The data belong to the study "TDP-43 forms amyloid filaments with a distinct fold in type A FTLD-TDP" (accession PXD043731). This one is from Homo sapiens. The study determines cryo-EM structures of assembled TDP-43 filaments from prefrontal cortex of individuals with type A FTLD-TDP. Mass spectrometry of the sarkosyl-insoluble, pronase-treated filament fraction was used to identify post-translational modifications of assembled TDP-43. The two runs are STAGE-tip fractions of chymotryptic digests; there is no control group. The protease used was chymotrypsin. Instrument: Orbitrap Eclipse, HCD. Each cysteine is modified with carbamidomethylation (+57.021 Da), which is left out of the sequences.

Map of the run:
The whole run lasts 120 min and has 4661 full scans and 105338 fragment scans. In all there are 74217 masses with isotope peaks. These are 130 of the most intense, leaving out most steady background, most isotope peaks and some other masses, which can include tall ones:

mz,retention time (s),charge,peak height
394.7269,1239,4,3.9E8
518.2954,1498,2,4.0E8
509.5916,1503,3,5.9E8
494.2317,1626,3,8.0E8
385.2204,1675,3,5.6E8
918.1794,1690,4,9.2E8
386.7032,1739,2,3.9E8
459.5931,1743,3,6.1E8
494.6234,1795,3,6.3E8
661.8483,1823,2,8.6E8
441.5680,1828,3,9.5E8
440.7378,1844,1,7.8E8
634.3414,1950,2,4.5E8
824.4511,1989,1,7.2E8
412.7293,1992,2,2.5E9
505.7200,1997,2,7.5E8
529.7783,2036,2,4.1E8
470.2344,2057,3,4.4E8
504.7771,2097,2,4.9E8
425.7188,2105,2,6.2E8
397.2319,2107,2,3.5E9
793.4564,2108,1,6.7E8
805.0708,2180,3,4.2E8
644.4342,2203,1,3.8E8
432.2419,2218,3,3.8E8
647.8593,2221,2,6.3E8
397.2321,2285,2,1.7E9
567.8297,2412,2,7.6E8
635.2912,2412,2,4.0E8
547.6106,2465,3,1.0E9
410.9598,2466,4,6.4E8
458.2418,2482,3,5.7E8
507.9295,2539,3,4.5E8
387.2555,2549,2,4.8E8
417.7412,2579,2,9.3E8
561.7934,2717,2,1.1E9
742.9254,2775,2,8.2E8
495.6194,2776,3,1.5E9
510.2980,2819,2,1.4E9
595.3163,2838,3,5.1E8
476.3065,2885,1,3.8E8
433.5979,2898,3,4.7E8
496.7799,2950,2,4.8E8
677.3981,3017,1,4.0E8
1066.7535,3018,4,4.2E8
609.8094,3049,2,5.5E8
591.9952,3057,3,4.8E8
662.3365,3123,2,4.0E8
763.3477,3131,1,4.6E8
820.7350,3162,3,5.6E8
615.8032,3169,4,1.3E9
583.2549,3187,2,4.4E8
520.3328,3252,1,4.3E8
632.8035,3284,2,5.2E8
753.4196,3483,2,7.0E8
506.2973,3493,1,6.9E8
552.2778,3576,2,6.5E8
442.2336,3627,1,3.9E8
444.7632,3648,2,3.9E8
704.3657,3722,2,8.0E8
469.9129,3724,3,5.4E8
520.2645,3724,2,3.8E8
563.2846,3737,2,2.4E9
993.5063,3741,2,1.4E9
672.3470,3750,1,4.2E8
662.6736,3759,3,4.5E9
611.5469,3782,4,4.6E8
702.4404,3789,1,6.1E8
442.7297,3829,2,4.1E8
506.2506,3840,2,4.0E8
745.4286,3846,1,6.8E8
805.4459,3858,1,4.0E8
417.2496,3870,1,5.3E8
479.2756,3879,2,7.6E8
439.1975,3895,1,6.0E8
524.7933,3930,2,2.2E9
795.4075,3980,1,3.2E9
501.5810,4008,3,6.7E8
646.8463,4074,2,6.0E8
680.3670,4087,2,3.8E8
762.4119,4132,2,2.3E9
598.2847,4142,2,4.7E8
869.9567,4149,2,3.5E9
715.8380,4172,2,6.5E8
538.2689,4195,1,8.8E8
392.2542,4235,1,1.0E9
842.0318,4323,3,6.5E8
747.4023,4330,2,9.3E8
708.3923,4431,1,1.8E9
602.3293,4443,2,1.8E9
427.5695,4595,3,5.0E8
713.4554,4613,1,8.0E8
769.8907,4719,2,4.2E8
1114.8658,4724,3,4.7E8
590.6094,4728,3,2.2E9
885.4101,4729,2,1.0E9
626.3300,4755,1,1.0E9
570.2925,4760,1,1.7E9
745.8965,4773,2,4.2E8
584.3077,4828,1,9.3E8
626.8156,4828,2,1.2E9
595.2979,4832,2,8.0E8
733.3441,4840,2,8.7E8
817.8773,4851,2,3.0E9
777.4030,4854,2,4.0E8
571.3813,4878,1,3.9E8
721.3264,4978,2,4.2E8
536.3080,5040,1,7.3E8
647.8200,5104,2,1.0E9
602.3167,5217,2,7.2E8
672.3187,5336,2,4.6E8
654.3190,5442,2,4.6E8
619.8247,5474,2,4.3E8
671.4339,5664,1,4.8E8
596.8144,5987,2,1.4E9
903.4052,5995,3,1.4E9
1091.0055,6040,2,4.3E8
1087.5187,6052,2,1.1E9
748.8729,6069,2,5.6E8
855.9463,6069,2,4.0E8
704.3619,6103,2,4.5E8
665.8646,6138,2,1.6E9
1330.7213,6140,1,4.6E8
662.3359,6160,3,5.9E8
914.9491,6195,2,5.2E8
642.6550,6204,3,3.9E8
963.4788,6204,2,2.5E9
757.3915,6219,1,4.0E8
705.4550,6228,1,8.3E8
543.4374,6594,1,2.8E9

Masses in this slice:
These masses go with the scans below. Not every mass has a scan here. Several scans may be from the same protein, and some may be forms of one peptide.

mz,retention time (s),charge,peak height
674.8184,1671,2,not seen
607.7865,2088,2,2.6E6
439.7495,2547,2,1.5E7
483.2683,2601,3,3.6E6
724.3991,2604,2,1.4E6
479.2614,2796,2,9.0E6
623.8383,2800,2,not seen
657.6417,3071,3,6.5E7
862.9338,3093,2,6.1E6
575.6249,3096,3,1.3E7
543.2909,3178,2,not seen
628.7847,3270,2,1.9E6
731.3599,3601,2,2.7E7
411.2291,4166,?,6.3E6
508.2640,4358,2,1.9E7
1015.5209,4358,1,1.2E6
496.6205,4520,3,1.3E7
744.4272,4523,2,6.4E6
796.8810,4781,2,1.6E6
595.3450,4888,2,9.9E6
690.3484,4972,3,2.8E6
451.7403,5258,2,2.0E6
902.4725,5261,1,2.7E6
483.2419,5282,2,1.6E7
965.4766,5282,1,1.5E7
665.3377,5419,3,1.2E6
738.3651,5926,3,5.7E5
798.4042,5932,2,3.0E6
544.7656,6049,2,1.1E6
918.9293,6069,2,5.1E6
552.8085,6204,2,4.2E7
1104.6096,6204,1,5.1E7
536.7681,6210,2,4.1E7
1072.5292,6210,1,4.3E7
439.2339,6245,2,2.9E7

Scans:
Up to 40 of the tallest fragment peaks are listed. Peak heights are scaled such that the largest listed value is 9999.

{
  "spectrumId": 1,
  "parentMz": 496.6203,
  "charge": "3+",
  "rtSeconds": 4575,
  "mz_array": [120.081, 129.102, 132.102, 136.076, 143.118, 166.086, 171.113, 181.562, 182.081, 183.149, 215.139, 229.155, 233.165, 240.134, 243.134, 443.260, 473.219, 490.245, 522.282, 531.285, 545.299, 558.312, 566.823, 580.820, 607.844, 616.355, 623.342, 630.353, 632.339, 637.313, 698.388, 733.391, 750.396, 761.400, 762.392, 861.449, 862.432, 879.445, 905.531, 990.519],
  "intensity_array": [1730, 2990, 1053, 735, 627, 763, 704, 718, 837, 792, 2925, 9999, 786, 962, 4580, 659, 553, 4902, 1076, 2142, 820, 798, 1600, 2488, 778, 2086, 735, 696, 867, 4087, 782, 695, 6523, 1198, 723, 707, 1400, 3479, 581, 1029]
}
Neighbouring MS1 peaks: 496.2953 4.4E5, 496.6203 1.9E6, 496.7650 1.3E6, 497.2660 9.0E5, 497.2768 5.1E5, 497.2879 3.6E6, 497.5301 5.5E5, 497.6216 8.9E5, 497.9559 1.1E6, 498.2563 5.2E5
Annotation:
132.102  y1
229.155  y2
632.339  b6
733.391  b7
862.432  b8
990.519  b9
531.285  b10^2
580.820  b11^2
630.353  b12^2
240.134  b2-H2O
522.282  b10-H2O^2
120.081  imm(F)
Match: KELGGFTEKAVVPL
Estimated probability: 0.99
Protein: Translocator protein (TSPO, P30536)

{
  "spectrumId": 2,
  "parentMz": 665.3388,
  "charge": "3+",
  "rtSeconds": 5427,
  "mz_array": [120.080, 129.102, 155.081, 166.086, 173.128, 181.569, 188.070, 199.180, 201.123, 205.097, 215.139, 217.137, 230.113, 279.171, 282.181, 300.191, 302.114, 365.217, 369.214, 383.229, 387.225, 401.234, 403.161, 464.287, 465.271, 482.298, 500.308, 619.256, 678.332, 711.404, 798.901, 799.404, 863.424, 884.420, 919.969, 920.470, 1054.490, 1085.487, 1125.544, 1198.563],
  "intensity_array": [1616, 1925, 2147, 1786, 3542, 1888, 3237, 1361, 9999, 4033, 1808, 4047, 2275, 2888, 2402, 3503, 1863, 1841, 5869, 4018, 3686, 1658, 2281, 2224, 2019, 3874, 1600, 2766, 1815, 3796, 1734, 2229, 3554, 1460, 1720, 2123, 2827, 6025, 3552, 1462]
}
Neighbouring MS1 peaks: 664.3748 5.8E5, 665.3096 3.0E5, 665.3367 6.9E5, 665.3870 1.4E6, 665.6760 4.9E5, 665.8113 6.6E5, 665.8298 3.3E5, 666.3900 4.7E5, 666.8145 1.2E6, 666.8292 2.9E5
Annotation:
166.086  y1
678.332  y11^2
798.901  y13^2
863.424  y14^2
919.969  y15^2
155.081  b2
1125.544  y9-H2O
120.080  imm(F)
799.404  y13^2 iso1
920.470  y15^2 iso1
Match: GPIEQLPDYNRIRSGMF isolated at M+1
Estimated probability: 0.90
Protein: Cytochrome b-c1 complex subunit 1, mitochondrial (UQCRC1, P31930)

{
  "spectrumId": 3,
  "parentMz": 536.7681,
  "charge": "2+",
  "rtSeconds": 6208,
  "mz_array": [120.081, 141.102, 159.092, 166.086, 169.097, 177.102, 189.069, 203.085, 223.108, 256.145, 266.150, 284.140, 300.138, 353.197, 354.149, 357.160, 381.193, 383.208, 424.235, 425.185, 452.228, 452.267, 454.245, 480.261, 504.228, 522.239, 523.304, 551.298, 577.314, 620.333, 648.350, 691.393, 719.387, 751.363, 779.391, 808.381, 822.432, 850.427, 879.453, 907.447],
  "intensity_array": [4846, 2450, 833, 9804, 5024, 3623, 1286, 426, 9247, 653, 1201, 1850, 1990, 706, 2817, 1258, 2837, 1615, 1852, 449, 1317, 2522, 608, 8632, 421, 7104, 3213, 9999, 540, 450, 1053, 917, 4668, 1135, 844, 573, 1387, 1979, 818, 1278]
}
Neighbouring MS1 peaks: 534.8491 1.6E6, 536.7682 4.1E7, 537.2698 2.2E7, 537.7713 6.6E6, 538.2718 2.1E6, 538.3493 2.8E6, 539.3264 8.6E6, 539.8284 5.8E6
Annotation:
166.086  y1
223.108  y2
354.149  y3
425.185  y4
522.239  y5
169.097  b2
266.150  b3
452.228  b4
551.298  b5
648.350  b6
719.387  b7
850.427  b8
907.447  b9
141.102  a2
424.235  a4
523.304  a5
691.393  a7
822.432  a8
879.453  a9
189.069  int. MG
203.085  int. AM
256.145  int. PW-CO
284.140  int. PW
300.138  int. PAM
357.160  int. PAMG
381.193  int. PPW
383.208  int. PWV
454.245  int. WVPA
480.261  int. PPWV
577.314  int. PPWVP
120.081  imm(F)
159.092  imm(W)
Match: APPWVPAMGF
Estimated probability: 0.99
Protein: Translocator protein (TSPO, P30536)

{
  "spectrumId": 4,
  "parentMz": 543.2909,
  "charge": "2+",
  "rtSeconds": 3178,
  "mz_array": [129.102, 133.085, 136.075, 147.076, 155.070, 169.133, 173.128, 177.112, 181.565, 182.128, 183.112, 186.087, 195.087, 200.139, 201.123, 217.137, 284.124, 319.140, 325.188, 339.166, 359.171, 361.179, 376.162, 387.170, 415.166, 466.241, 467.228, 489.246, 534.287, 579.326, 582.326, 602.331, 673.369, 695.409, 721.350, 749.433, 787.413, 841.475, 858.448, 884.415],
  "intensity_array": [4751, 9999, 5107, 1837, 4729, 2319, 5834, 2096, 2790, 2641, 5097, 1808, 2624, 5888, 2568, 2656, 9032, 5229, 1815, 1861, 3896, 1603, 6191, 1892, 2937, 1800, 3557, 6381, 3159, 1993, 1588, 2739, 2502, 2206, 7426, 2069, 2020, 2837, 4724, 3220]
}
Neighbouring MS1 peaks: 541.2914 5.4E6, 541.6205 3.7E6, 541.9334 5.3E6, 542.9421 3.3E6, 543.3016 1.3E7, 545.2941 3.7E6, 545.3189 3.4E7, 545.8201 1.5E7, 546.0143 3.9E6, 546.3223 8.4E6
Annotation:
319.140  y2
376.162  y3
489.246  y4
602.331  y5
673.369  y6
787.413  y7
858.448  y8
466.241  b5-H2O
467.228  b5-NH3
579.326  b6-H2O
749.433  b8-H2O
200.139  a2
534.287  prec-H2O^2
136.075  imm(Y)
Match: QVANAIIGHY
Estimated probability: 0.99
Protein: Cytochrome b-c1 complex subunit 1, mitochondrial (UQCRC1, P31930)

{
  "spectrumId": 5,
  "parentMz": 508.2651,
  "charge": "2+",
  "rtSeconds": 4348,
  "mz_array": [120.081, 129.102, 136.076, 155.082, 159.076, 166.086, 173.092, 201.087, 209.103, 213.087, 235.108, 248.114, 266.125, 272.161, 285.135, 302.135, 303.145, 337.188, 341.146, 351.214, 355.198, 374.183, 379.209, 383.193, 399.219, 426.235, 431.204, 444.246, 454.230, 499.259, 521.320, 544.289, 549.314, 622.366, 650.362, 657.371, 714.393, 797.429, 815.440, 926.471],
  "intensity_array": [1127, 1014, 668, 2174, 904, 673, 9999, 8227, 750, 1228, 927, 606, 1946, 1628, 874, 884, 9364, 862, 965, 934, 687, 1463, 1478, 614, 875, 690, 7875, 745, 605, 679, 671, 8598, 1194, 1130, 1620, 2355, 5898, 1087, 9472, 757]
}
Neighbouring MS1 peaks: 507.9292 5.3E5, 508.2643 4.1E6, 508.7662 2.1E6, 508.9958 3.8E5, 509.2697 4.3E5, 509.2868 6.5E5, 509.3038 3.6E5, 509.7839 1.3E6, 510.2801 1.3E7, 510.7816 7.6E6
Annotation:
166.086  y1
303.145  y2
374.183  y3
431.204  y4
544.289  y5
657.371  y6
714.393  y7
815.440  y8
201.087  b2
302.135  b3
285.135  y2-H2O
797.429  y8-H2O
399.219  y8-H2O^2
926.471  y9-H2O
341.146  b4-H2O
454.230  b5-H2O
173.092  a2
499.259  prec-H2O^2
159.076  int. TG
209.103  int. AH
266.125  int. GAH
272.161  int. TGL
379.209  int. LGAH
120.081  imm(F)
Match: AETGLLGAHF
Estimated probability: 0.99
Protein: Cytochrome b-c1 complex subunit 1, mitochondrial (UQCRC1, P31930)

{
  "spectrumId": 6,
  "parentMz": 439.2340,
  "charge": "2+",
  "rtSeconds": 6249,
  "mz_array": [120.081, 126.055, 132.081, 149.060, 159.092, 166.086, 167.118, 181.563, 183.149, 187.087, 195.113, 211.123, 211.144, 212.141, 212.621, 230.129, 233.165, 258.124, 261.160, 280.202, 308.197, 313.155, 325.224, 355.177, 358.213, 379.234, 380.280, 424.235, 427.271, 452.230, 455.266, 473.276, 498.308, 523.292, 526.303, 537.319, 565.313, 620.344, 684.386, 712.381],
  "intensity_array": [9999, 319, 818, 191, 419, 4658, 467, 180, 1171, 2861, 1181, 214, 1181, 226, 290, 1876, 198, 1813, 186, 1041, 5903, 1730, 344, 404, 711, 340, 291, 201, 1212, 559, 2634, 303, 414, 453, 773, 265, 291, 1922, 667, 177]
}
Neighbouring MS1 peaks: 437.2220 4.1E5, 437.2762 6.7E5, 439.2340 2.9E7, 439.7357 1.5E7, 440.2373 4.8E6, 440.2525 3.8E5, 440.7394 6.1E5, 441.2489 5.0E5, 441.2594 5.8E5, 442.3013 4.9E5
Annotation:
166.086  y1
313.155  y2
523.292  y4
620.344  y5
258.124  b2
355.177  b3
452.230  b4
565.313  b5
712.381  b6
230.129  a2
424.235  a4
537.319  a5
684.386  a6
167.118  int. PP-CO
183.149  int. PI-CO
195.113  int. PP
211.144  int. PI
233.165  int. IF-CO
261.160  int. IF
308.197  int. PPI
358.213  int. PIF
455.266  int. PPIF
120.081  imm(F)
159.092  imm(W)
Match: AWPPIFF
Estimated probability: 0.99
Protein: Translocator protein (TSPO, P30536)

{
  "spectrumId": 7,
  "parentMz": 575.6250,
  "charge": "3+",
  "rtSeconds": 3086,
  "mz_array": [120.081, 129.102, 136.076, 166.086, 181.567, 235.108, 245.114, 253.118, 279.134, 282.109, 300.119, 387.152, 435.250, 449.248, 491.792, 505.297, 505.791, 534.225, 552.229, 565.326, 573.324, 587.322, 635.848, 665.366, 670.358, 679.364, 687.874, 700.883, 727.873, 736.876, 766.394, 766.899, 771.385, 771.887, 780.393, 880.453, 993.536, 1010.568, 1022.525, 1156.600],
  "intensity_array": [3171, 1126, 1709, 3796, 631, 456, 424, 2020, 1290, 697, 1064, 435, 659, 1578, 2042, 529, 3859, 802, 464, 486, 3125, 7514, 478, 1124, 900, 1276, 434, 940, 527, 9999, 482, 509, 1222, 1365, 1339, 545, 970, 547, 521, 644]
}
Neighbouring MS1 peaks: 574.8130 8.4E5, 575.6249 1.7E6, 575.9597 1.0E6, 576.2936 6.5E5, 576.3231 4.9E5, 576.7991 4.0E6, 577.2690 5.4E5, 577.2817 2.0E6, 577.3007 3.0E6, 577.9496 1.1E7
Annotation:
166.086  y1
253.118  y2
552.229  y5
449.248  b8^2
1010.568  b9
505.791  b9^2
587.322  b10^2
635.848  b11^2
679.364  b12^2
736.876  b13^2
780.393  b14^2
235.108  y2-H2O
1156.600  b10-NH3
670.358  b12-H2O^2
727.873  b13-H2O^2
771.385  b14-H2O^2
771.887  b14-NH3^2
282.109  int. PSD-H2O
300.119  int. PSD
387.152  int. PSDS
120.081  imm(F)
136.076  imm(Y)
Match: IRERPSSAIYPSDSF
Estimated probability: 0.99
Protein: Rho guanine nucleotide exchange factor 2 (ARHGEF2, Q92974)

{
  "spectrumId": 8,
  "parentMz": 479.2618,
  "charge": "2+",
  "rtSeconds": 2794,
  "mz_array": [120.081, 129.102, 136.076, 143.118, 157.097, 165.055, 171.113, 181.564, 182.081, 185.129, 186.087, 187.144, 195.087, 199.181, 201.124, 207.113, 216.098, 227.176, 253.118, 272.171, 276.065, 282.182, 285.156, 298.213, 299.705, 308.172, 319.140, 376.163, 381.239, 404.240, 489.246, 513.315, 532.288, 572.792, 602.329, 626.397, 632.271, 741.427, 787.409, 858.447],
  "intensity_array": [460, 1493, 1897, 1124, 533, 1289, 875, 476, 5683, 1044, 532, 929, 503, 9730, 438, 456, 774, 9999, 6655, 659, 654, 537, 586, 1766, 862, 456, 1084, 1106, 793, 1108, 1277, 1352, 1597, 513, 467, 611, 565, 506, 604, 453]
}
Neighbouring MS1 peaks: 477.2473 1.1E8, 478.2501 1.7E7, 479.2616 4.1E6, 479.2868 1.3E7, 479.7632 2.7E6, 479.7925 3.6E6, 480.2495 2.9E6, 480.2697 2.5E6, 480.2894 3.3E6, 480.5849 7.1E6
Relative to scan 4, this peptide measures about 128.06 Da lighter. The peaks in common include scan 4's y2, y3, y4, y5, y7 and y8.
Annotation:
182.081  y1
319.140  y2
376.163  y3
489.246  y4
602.329  y5
787.409  y7
858.447  y8
171.113  b2
285.156  b3
143.118  a2
298.213  int. AII
308.172  int. IGH
136.076  imm(Y)
Match: VANAIIGHY
Estimated probability: 0.99
Protein: Cytochrome b-c1 complex subunit 1, mitochondrial (UQCRC1, P31930)

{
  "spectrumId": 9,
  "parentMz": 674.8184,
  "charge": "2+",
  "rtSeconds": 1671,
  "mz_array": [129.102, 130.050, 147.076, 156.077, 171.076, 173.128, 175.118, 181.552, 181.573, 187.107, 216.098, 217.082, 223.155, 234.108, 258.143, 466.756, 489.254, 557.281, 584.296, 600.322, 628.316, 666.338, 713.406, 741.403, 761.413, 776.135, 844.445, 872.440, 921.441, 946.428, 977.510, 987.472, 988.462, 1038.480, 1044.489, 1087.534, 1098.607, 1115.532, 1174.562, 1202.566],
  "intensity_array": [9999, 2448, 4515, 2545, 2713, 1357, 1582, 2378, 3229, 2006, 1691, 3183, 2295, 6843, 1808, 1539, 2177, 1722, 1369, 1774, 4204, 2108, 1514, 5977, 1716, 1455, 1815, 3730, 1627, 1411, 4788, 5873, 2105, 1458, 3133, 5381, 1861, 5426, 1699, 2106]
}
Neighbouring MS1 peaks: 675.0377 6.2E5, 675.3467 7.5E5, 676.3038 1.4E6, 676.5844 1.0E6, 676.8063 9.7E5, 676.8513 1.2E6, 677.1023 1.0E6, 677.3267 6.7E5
Annotation:
147.076  y1
234.108  y2
557.281  b6
628.316  b7
741.403  b8
872.440  b9
987.472  b10
1044.489  b11
1115.532  b12
1202.566  b13
130.050  y1-NH3
216.098  y2-H2O
217.082  y2-NH3
600.322  a7
713.406  a8
844.445  a9
1087.534  a12
1174.562  a13
Match: RGTAGNALMDGASQ
Estimated probability: 0.99
Protein: Fibrinogen beta chain (FGB, P02675)

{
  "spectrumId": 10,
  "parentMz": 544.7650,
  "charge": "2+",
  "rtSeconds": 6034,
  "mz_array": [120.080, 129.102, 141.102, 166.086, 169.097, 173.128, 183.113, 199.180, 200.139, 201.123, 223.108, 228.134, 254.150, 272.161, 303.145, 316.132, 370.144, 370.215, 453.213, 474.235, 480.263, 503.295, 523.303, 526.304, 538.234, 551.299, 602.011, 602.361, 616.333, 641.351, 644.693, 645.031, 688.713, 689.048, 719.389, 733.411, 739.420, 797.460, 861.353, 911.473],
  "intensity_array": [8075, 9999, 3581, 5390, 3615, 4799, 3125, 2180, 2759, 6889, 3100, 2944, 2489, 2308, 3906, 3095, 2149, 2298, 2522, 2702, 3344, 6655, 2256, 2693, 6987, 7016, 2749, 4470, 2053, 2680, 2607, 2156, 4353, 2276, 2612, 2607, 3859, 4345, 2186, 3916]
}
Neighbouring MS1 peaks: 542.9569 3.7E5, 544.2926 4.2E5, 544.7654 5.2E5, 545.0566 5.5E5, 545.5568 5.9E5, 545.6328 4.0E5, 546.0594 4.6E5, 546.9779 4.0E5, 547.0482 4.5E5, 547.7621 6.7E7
Compared with scan 3, the neutral mass is about 15.99 Da heavier. Shared peaks include that scan's b2, b5, b7, y1 and y2. Moved by the same mass: that scan's y3 to 370.144, y5 to 538.234.
Annotation:
166.086  y1
223.108  y2
370.144  y3
538.234  y5
169.097  b2
551.299  b5
719.389  b7
474.235  y5-CH4SO
141.102  a2
523.303  a5
316.132  int. PAM[+15.9949]
480.263  int. PPWV
120.080  imm(F)
Match: APPWVPAM[+15.9949]GF
Estimated probability: 0.99
Protein: Translocator protein (TSPO, P30536)

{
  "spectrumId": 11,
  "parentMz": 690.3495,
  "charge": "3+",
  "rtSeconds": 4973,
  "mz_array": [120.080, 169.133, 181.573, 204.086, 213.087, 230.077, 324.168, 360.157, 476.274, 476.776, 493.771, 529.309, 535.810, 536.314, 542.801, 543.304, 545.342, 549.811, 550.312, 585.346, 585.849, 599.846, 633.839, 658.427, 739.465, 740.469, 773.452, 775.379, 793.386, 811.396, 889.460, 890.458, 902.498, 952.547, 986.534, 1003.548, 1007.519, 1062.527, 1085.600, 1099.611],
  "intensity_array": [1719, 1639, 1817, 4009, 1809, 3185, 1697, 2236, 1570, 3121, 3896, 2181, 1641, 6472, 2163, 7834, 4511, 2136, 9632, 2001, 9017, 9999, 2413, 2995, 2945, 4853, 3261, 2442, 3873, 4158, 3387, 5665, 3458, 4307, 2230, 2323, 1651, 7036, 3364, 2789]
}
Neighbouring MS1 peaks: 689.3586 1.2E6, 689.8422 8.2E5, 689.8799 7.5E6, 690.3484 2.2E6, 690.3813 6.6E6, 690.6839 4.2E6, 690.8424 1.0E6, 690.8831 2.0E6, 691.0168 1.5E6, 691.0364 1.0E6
Annotation:
545.342  y5
658.427  y6
773.452  y7
902.498  y8
1062.527  y9
324.168  b3
811.396  b8
1007.519  b10
793.386  b8-H2O
Match: VSHLDGTTPVCEDIGRSLL
Estimated probability: 0.90
Protein: Cytochrome b-c1 complex subunit 1, mitochondrial (UQCRC1, P31930)

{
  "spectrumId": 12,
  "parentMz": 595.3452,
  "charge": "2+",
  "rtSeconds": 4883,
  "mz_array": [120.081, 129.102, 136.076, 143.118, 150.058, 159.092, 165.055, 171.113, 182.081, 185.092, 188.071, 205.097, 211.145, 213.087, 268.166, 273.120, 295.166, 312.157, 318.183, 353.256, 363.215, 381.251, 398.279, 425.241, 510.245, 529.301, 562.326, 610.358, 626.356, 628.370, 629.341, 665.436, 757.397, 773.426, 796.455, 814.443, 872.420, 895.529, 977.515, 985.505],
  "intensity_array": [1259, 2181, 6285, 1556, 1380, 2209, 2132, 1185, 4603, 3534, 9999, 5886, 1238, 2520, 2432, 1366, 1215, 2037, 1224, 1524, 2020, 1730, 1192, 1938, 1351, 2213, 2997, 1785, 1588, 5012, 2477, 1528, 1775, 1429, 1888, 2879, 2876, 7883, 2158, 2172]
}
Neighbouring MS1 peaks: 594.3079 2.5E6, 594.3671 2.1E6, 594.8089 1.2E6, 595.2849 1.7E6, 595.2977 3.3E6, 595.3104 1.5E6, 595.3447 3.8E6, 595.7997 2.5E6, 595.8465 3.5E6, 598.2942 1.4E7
Annotation:
182.081  y1
295.166  y2
562.326  y5
529.301  b5
628.370  b6
363.215  b7^2
895.529  b9
213.087  b2-H2O
610.358  b6-H2O
268.166  int. PLG
381.251  int. PLGL
398.279  int. KAVV
136.076  imm(Y)
Match: TEKAVVPLGLY
Estimated probability: 0.99
Protein: Translocator protein (TSPO, P30536)

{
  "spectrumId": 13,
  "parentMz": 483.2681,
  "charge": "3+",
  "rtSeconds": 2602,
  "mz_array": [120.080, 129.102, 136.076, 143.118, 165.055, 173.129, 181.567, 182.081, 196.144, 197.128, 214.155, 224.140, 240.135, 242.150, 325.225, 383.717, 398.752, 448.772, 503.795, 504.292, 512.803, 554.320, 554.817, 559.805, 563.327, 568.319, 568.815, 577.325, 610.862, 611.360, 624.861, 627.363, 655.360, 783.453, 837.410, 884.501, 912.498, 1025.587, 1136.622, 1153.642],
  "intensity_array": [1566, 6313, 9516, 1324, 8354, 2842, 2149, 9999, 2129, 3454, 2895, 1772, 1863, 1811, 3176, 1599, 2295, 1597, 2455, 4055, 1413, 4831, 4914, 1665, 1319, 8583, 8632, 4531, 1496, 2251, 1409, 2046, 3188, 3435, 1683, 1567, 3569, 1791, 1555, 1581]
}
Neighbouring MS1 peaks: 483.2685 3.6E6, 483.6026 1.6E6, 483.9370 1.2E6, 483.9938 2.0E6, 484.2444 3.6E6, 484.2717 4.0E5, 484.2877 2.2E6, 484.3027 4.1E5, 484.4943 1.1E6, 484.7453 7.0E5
Annotation:
182.081  y1
242.150  b2
783.453  b7
448.772  b8^2
512.803  b9^2
1153.642  b10
577.325  b10^2
224.140  b2-H2O
383.717  b7-NH3^2
503.795  b9-H2O^2
504.292  b9-NH3^2
1136.622  b10-NH3
568.319  b10-H2O^2
568.815  b10-NH3^2
624.861  b11-H2O^2
214.155  a2
136.076  imm(Y)
Match: QLEKGARLQEIY
Estimated probability: 0.99
Protein: Rho guanine nucleotide exchange factor 2 (ARHGEF2, Q92974)

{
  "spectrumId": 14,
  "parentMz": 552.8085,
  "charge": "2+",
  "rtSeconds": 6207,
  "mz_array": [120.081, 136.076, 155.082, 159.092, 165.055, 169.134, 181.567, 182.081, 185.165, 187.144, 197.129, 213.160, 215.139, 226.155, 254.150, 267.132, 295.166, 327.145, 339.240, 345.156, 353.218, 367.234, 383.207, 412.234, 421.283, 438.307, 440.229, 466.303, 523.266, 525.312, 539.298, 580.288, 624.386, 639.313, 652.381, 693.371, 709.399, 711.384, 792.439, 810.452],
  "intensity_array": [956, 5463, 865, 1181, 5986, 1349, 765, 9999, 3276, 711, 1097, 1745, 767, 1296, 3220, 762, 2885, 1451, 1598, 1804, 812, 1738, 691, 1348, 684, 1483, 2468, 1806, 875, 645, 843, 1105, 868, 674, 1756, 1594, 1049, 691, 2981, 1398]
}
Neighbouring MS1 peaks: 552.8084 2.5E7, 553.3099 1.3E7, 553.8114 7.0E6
Annotation:
182.081  y1
295.166  y2
639.313  y5
213.160  b2
367.234  b4
466.303  b5
652.381  b6
709.399  b7
810.452  b8
792.439  b8-H2O
185.165  a2
339.240  a4
438.307  a5
624.386  a6
155.082  int. GP
169.134  int. PV-CO
187.144  int. TL-CO
197.129  int. PV
215.139  int. TL
254.150  int. GPV
327.145  int. WGT-H2O
345.156  int. WGT
383.207  int. PVW
440.229  int. GPVW
136.076  imm(Y)
159.092  imm(W)
Match: VLGPVWGTLY
Estimated probability: 0.99
Protein: Translocator protein (TSPO, P30536)

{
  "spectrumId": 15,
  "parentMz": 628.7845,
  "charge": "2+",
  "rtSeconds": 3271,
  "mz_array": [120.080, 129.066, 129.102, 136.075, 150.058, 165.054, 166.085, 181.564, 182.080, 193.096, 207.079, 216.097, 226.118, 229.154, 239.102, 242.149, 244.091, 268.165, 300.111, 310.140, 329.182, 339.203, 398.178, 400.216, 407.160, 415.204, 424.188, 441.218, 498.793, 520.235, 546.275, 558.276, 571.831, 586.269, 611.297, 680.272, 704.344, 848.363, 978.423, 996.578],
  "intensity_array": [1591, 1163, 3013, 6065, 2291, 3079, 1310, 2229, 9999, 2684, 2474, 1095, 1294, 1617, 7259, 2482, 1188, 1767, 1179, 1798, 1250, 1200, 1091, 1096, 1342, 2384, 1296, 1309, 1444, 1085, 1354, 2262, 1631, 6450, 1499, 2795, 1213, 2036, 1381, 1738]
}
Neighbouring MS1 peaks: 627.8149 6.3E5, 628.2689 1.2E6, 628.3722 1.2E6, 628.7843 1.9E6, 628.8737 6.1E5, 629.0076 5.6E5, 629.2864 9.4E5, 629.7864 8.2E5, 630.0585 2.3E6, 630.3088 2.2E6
Annotation:
182.080  y1
239.102  y2
310.140  y3
520.235  b4
680.272  b5
848.363  b7
242.149  int. AVA
268.165  int. PAV
339.203  int. PAVA
136.075  imm(Y)
Match: IYDQCPAVAGY
Estimated probability: 0.99
Protein: Cytochrome b-c1 complex subunit 1, mitochondrial (UQCRC1, P31930)

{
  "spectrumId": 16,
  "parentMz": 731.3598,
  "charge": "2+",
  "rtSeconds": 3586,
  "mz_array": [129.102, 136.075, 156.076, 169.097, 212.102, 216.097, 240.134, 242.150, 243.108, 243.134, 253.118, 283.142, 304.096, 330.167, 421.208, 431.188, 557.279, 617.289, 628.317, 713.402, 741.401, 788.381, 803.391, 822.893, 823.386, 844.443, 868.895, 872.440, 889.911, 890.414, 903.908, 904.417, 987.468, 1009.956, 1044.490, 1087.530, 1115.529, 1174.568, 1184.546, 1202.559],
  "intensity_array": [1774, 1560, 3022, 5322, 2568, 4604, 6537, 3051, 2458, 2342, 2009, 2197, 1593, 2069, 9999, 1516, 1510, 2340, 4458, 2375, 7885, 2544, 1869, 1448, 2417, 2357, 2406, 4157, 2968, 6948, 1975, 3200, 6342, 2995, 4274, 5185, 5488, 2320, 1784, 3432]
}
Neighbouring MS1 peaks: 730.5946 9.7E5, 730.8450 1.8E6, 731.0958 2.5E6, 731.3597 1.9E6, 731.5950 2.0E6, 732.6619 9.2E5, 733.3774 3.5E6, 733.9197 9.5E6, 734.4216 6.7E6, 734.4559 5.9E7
Relative to scan 9, the neutral mass is about 113.08 Da heavier. Shared peaks include scan 9's b6, b7, b8, b9, b10, b11, b12 and b13.
Annotation:
557.279  b6
628.317  b7
741.401  b8
872.440  b9
987.468  b10
1044.490  b11
1115.529  b12
1202.559  b13
242.150  y2-H2O
243.134  y2-NH3
330.167  y3-NH3
1184.546  b13-H2O
713.402  a8
844.443  a9
1087.530  a12
1174.568  a13
216.097  int. GAS
243.108  int. AGN
304.096  int. MDG
Match: RGTAGNALMDGASQL
Estimated probability: 0.99
Protein: Fibrinogen beta chain (FGB, P02675)

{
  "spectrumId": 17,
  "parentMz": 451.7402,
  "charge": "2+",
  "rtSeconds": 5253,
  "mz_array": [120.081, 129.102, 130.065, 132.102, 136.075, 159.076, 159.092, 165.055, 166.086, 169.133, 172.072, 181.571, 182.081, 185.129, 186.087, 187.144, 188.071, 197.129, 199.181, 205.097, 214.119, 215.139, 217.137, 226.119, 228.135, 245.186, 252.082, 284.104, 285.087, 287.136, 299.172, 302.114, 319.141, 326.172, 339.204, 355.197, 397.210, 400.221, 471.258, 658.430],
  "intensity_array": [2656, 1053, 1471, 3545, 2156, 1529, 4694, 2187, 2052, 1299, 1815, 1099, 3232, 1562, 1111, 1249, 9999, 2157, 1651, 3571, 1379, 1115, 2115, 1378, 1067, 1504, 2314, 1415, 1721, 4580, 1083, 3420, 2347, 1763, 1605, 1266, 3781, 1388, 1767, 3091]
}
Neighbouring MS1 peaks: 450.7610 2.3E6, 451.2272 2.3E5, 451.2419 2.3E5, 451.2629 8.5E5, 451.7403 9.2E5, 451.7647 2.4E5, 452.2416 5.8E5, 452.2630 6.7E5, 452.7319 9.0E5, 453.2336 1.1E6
Annotation:
205.097  y1
319.141  y2
159.076  b2
287.136  b3
400.221  b4
471.258  b5
302.114  y2-NH3
299.172  int. GQL
159.092  imm(W)
Match: TGQLALNW
Estimated probability: 0.99
Protein: Translocator protein (TSPO, P30536)

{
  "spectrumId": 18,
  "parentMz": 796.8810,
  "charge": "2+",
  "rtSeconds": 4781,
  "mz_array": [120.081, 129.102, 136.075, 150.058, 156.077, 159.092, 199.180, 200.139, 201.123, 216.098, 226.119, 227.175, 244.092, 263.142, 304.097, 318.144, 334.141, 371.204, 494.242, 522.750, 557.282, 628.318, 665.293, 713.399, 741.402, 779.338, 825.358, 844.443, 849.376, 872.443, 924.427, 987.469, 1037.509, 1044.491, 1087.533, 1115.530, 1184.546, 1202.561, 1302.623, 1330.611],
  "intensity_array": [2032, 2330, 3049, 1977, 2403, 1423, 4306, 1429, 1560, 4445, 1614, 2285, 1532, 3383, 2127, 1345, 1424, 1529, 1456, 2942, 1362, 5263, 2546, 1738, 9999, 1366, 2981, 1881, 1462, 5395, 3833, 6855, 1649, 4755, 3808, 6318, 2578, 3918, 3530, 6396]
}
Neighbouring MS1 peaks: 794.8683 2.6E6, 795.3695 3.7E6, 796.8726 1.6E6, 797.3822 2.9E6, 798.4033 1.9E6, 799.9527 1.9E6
Relative to scan 16, the neutral mass is about 131.04 Da heavier. Shared peaks include scan 16's b6, b7, b8, b9, b10, b11, b12 and b13.
Annotation:
150.058  y1
263.142  y2
557.282  b6
628.318  b7
741.402  b8
371.204  b8^2
872.443  b9
987.469  b10
494.242  b10^2
1044.491  b11
522.750  b11^2
1115.530  b12
1202.561  b13
1330.611  b14
1184.546  b13-H2O
844.443  a9
1087.533  a12
1302.623  a14
216.098  int. SQ
244.092  int. DGA
304.097  int. MDG
Match: RGTAGNALMDGASQLM
Estimated probability: 0.99
Protein: Fibrinogen beta chain (FGB, P02675)

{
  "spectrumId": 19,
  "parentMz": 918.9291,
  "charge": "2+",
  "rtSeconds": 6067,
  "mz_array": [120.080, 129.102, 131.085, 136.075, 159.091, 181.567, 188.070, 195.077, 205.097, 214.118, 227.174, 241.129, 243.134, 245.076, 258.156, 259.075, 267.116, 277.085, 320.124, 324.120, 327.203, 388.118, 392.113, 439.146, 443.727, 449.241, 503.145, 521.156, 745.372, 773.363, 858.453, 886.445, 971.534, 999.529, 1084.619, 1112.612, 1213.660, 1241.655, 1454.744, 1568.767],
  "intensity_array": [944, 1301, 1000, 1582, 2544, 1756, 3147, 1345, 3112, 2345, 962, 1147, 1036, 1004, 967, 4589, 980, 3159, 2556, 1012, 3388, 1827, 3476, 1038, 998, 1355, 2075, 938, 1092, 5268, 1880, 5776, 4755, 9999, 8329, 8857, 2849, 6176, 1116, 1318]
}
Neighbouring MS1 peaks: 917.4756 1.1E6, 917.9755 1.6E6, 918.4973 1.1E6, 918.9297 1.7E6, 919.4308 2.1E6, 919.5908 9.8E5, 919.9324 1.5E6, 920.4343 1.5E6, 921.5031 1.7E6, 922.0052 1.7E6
Annotation:
205.097  y1
320.124  y2
258.156  b2
773.363  b7
886.445  b8
443.727  b8^2
999.529  b9
1112.612  b10
1241.655  b11
241.129  b2-NH3
1568.767  b14-CH4SO
858.453  a8
971.534  a9
1084.619  a10
1213.660  a11
227.174  int. LL
243.134  int. EL
245.076  int. ED
259.075  int. EM[+15.9949]-H2O
277.085  int. EM[+15.9949]
392.113  int. M[+15.9949]ED
521.156  int. EM[+15.9949]ED
159.091  imm(W)
Match: TRMGPTELLIEM[+15.9949]EDW
Estimated probability: 0.99
Protein: Fibrinogen beta chain (FGB, P02675)

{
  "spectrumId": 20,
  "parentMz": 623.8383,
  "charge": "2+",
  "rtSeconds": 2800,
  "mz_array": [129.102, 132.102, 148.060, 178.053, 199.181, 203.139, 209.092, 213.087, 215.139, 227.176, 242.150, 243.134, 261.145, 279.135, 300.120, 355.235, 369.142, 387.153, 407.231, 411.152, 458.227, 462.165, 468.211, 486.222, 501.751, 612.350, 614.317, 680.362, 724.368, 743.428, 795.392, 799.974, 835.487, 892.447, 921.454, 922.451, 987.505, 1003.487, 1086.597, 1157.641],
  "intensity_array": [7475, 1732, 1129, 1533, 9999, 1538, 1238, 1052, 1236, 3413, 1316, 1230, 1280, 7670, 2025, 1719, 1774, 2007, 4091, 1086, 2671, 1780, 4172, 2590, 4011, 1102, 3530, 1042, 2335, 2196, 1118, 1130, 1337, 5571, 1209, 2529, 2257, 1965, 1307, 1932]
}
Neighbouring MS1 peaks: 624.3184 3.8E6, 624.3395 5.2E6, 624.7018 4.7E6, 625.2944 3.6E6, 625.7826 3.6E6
Annotation:
279.135  y2
407.231  y3
680.362  y6
795.392  y7
892.447  y8
227.176  b2
355.235  b3
501.751  y9-H2O^2
199.181  a2
213.087  int. PD
242.150  int. IQ
300.120  int. PDS
387.153  int. PDSS
486.222  int. PDSSV
614.317  int. PDSSVK
Match: LIQPDSSVKPY
Estimated probability: 0.99
Protein: Fibrinogen beta chain (FGB, P02675)

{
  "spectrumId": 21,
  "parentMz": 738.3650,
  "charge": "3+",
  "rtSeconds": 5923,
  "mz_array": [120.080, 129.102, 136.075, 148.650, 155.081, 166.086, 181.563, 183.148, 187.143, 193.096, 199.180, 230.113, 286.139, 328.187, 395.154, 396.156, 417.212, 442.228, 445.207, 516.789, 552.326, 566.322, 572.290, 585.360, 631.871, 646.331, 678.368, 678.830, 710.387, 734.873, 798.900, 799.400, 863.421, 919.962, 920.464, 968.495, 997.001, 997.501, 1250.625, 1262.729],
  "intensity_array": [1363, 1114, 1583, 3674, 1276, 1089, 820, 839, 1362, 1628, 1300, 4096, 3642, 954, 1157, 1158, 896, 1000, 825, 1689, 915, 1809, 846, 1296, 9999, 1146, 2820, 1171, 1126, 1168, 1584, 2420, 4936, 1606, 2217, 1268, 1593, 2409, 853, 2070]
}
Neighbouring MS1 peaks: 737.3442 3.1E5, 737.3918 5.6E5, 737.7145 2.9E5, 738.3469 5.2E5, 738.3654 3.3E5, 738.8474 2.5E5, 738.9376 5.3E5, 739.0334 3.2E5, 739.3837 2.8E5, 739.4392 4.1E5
Annotation:
166.086  y1
572.290  y9^2
734.873  y12^2
798.900  y13^2
863.421  y14^2
919.962  y15^2
968.495  y16^2
997.001  y17^2
193.096  a2
120.080  imm(F)
136.075  imm(Y)
799.400  y13^2 iso1
920.464  y15^2 iso1
997.501  y17^2 iso1
Match: GYGPIEQLPDYNRIRSGMF
Estimated probability: 0.90
Protein: Cytochrome b-c1 complex subunit 1, mitochondrial (UQCRC1, P31930)

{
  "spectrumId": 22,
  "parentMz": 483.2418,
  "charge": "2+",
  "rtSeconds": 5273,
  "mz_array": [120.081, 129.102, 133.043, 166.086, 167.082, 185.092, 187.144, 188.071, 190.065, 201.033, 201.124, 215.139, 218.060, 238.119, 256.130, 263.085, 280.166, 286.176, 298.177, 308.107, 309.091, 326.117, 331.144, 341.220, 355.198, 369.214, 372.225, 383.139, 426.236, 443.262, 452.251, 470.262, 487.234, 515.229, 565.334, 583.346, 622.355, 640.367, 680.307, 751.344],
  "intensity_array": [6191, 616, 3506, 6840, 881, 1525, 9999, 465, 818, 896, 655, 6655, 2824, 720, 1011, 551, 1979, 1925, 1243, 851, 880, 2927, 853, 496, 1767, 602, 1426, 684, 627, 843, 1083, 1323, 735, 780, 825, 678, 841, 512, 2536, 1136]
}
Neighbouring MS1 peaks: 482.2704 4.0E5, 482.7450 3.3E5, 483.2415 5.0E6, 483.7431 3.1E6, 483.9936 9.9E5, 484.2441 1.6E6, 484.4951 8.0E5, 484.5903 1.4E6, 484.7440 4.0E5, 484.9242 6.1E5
Annotation:
166.086  y1
326.117  y2
383.139  y3
680.307  y6
751.344  y7
215.139  b2
286.176  b3
470.262  b5
583.346  b6
640.367  b7
308.107  y2-H2O
452.251  b5-H2O
565.334  b6-H2O
622.355  b7-H2O
187.144  a2
167.082  int. PS-H2O
185.092  int. PS
190.065  int. GC-CO
201.124  int. SL
218.060  int. GC
238.119  int. APS-H2O
256.130  int. APS
280.166  int. PSL-H2O
298.177  int. PSL
331.144  int. LGC
355.198  int. PSLG
369.214  int. LAPS
515.229  int. PSLGC
120.081  imm(F)
133.043  imm(C(cam))
Match: TLAPSLGCF
Estimated probability: 0.99
Protein: Translocator protein (TSPO, P30536)

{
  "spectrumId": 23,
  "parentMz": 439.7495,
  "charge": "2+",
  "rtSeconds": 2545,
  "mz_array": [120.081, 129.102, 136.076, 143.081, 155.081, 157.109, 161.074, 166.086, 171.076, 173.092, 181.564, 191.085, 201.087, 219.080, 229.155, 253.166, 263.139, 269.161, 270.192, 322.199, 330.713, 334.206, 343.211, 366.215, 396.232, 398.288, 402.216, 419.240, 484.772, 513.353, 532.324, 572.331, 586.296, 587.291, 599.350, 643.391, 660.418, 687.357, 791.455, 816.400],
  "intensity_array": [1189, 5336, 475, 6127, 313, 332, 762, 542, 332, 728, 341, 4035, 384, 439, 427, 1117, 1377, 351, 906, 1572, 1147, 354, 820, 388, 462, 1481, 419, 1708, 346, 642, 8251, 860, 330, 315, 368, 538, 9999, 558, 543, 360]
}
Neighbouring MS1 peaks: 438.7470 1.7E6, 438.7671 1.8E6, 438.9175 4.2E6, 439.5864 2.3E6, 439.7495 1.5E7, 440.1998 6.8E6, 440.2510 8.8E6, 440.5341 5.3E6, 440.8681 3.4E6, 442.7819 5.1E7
Annotation:
166.086  y1
263.139  y2
419.240  y3
532.324  y4
660.418  y5
330.713  y5^2
791.455  y6
396.232  y6^2
219.080  b2
402.216  y3-NH3
643.391  y5-NH3
322.199  y5-NH3^2
191.085  a2
270.192  int. IR
398.288  int. KIR
120.081  imm(F)
Match: SMKIRPF
Estimated probability: 0.99
Protein: Fibrinogen beta chain (FGB, P02675)

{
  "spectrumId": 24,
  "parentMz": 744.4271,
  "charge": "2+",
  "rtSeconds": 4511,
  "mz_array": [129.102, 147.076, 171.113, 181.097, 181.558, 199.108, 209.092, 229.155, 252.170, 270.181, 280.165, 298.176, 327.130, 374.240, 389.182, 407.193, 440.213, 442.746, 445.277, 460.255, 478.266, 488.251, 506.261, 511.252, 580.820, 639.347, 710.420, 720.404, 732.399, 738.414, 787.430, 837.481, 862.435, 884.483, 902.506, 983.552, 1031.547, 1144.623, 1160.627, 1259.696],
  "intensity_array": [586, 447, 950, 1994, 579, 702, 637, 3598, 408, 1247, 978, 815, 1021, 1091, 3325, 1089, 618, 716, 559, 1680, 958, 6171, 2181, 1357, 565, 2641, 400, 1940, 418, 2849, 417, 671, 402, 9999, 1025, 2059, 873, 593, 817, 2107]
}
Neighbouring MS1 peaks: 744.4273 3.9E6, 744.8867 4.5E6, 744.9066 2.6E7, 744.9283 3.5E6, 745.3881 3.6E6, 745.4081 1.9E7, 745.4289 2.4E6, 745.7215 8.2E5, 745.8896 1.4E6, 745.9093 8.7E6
The same neutral mass as scan 1, at another charge. Shared peaks include scan 1's b8, b11^2 and y2.
Annotation:
229.155  y2
862.435  b8
1160.627  b11
580.820  b11^2
1259.696  b12
Match: KELGGFTEKAVVPL
Estimated probability: 0.60
Protein: Translocator protein (TSPO, P30536), if the peptide is right

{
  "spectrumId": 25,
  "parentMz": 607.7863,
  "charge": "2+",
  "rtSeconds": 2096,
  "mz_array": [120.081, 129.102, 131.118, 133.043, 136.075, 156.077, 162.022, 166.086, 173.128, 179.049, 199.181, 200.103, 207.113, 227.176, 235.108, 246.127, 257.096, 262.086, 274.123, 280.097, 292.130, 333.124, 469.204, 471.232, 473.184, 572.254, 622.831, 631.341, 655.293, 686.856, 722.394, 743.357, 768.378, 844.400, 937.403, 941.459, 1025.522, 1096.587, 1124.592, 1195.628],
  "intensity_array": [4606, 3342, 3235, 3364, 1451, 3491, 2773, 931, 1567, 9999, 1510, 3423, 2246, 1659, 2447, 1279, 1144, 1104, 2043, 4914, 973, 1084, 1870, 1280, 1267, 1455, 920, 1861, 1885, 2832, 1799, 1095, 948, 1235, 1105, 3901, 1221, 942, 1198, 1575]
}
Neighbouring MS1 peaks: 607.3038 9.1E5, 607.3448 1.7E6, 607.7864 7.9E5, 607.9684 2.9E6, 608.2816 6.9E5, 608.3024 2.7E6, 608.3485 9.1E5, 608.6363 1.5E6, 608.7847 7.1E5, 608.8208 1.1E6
Annotation:
156.077  y1
743.357  y6
844.400  y7
941.459  y8
471.232  y8^2
274.123  b2
246.127  a2
133.043  imm(C(cam))
Match: ICPTCNVTIH
Estimated probability: 0.90
Protein: Rho guanine nucleotide exchange factor 2 (ARHGEF2, Q92974)

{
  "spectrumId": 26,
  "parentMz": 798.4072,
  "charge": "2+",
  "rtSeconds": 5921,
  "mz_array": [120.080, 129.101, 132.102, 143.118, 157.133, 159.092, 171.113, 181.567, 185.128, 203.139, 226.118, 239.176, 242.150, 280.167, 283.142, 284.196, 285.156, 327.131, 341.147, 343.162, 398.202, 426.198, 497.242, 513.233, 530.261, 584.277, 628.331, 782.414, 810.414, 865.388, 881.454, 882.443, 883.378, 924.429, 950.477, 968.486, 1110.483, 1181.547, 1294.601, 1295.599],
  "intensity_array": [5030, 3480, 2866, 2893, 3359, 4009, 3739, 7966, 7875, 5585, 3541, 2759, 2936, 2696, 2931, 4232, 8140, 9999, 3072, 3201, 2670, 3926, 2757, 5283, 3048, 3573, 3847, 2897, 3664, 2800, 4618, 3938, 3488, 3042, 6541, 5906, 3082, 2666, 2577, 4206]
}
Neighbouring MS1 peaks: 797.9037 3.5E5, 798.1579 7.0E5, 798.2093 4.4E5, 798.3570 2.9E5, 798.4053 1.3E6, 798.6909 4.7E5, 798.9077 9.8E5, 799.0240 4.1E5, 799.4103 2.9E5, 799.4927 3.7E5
Annotation:
132.102  y1
203.139  y2
628.331  y6
185.128  b2
284.196  b3
810.414  b8
881.454  b9
968.486  b10
1294.601  b13
1295.599  y13-NH3
950.477  b10-H2O
157.133  a2
782.414  a8
285.156  int. NVA
327.131  int. PDN
341.147  int. EGPG
426.198  int. PDNV
159.092  imm(W)
Match: IAVEGPGWASPDNVAL
Estimated probability: 0.99
Protein: Cytochrome b-c1 complex subunit 1, mitochondrial (UQCRC1, P31930)

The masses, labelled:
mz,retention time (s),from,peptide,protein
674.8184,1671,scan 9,RGTAGNALMDGASQ,FGB
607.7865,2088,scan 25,ICPTCNVTIH,ARHGEF2
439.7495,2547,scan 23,SMKIRPF,FGB
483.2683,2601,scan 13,QLEKGARLQEIY,ARHGEF2
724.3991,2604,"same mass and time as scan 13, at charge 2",QLEKGARLQEIY,ARHGEF2
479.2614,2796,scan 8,VANAIIGHY,UQCRC1
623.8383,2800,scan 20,LIQPDSSVKPY,FGB
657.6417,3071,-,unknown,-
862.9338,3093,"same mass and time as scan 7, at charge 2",IRERPSSAIYPSDSF,ARHGEF2
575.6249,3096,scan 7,IRERPSSAIYPSDSF,ARHGEF2
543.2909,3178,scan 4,QVANAIIGHY,UQCRC1
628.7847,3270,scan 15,IYDQCPAVAGY,UQCRC1
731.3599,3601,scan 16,RGTAGNALMDGASQL,FGB
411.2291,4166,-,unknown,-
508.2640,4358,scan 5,AETGLLGAHF,UQCRC1
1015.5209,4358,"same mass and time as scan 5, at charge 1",AETGLLGAHF,UQCRC1
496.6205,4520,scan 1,KELGGFTEKAVVPL,TSPO
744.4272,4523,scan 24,KELGGFTEKAVVPL (uncertain),"TSPO, if the peptide is right"
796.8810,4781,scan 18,RGTAGNALMDGASQLM,FGB
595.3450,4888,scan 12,TEKAVVPLGLY,TSPO
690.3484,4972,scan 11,VSHLDGTTPVCEDIGRSLL,UQCRC1
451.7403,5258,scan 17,TGQLALNW,TSPO
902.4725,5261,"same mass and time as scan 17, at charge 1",TGQLALNW,TSPO
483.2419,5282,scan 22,TLAPSLGCF,TSPO
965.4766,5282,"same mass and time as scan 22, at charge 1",TLAPSLGCF,TSPO
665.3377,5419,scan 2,GPIEQLPDYNRIRSGMF isolated at M+1,UQCRC1
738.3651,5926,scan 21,GYGPIEQLPDYNRIRSGMF,UQCRC1
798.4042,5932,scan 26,IAVEGPGWASPDNVAL,UQCRC1
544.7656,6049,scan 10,APPWVPAM[+15.9949]GF,TSPO
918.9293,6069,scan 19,TRMGPTELLIEM[+15.9949]EDW,FGB
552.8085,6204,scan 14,VLGPVWGTLY,TSPO
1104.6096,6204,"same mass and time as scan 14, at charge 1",VLGPVWGTLY,TSPO
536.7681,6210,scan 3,APPWVPAMGF,TSPO
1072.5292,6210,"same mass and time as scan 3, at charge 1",APPWVPAMGF,TSPO
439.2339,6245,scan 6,AWPPIFF,TSPO

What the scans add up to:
- Scans 1, 3, 6, 10, 12, 14, 17 and 22: 7 peptides of Translocator protein (TSPO, P30536). These scans cover residues 2-20, 48-57 and 69-100 of its 169 residues. Scan 24 may belong here too.
- Scans 2, 4, 5, 8, 11, 15, 21 and 26: 8 peptides of Cytochrome b-c1 complex subunit 1, mitochondrial (UQCRC1, P31930). These scans cover residues 289-314, 349-358, 400-418 and 449-476 of its 480 residues.
- Scans 7, 13 and 25: 3 peptides of Rho guanine nucleotide exchange factor 2 (ARHGEF2, Q92974). These scans cover residues 67-76, 116-130 and 435-446 of its 986 residues.
- Scans 9, 16, 18, 19, 20 and 23: 6 peptides of Fibrinogen beta chain (FGB, P02675). These scans cover residues 256-266, 333-347, 376-391 and 481-487 of its 491 residues.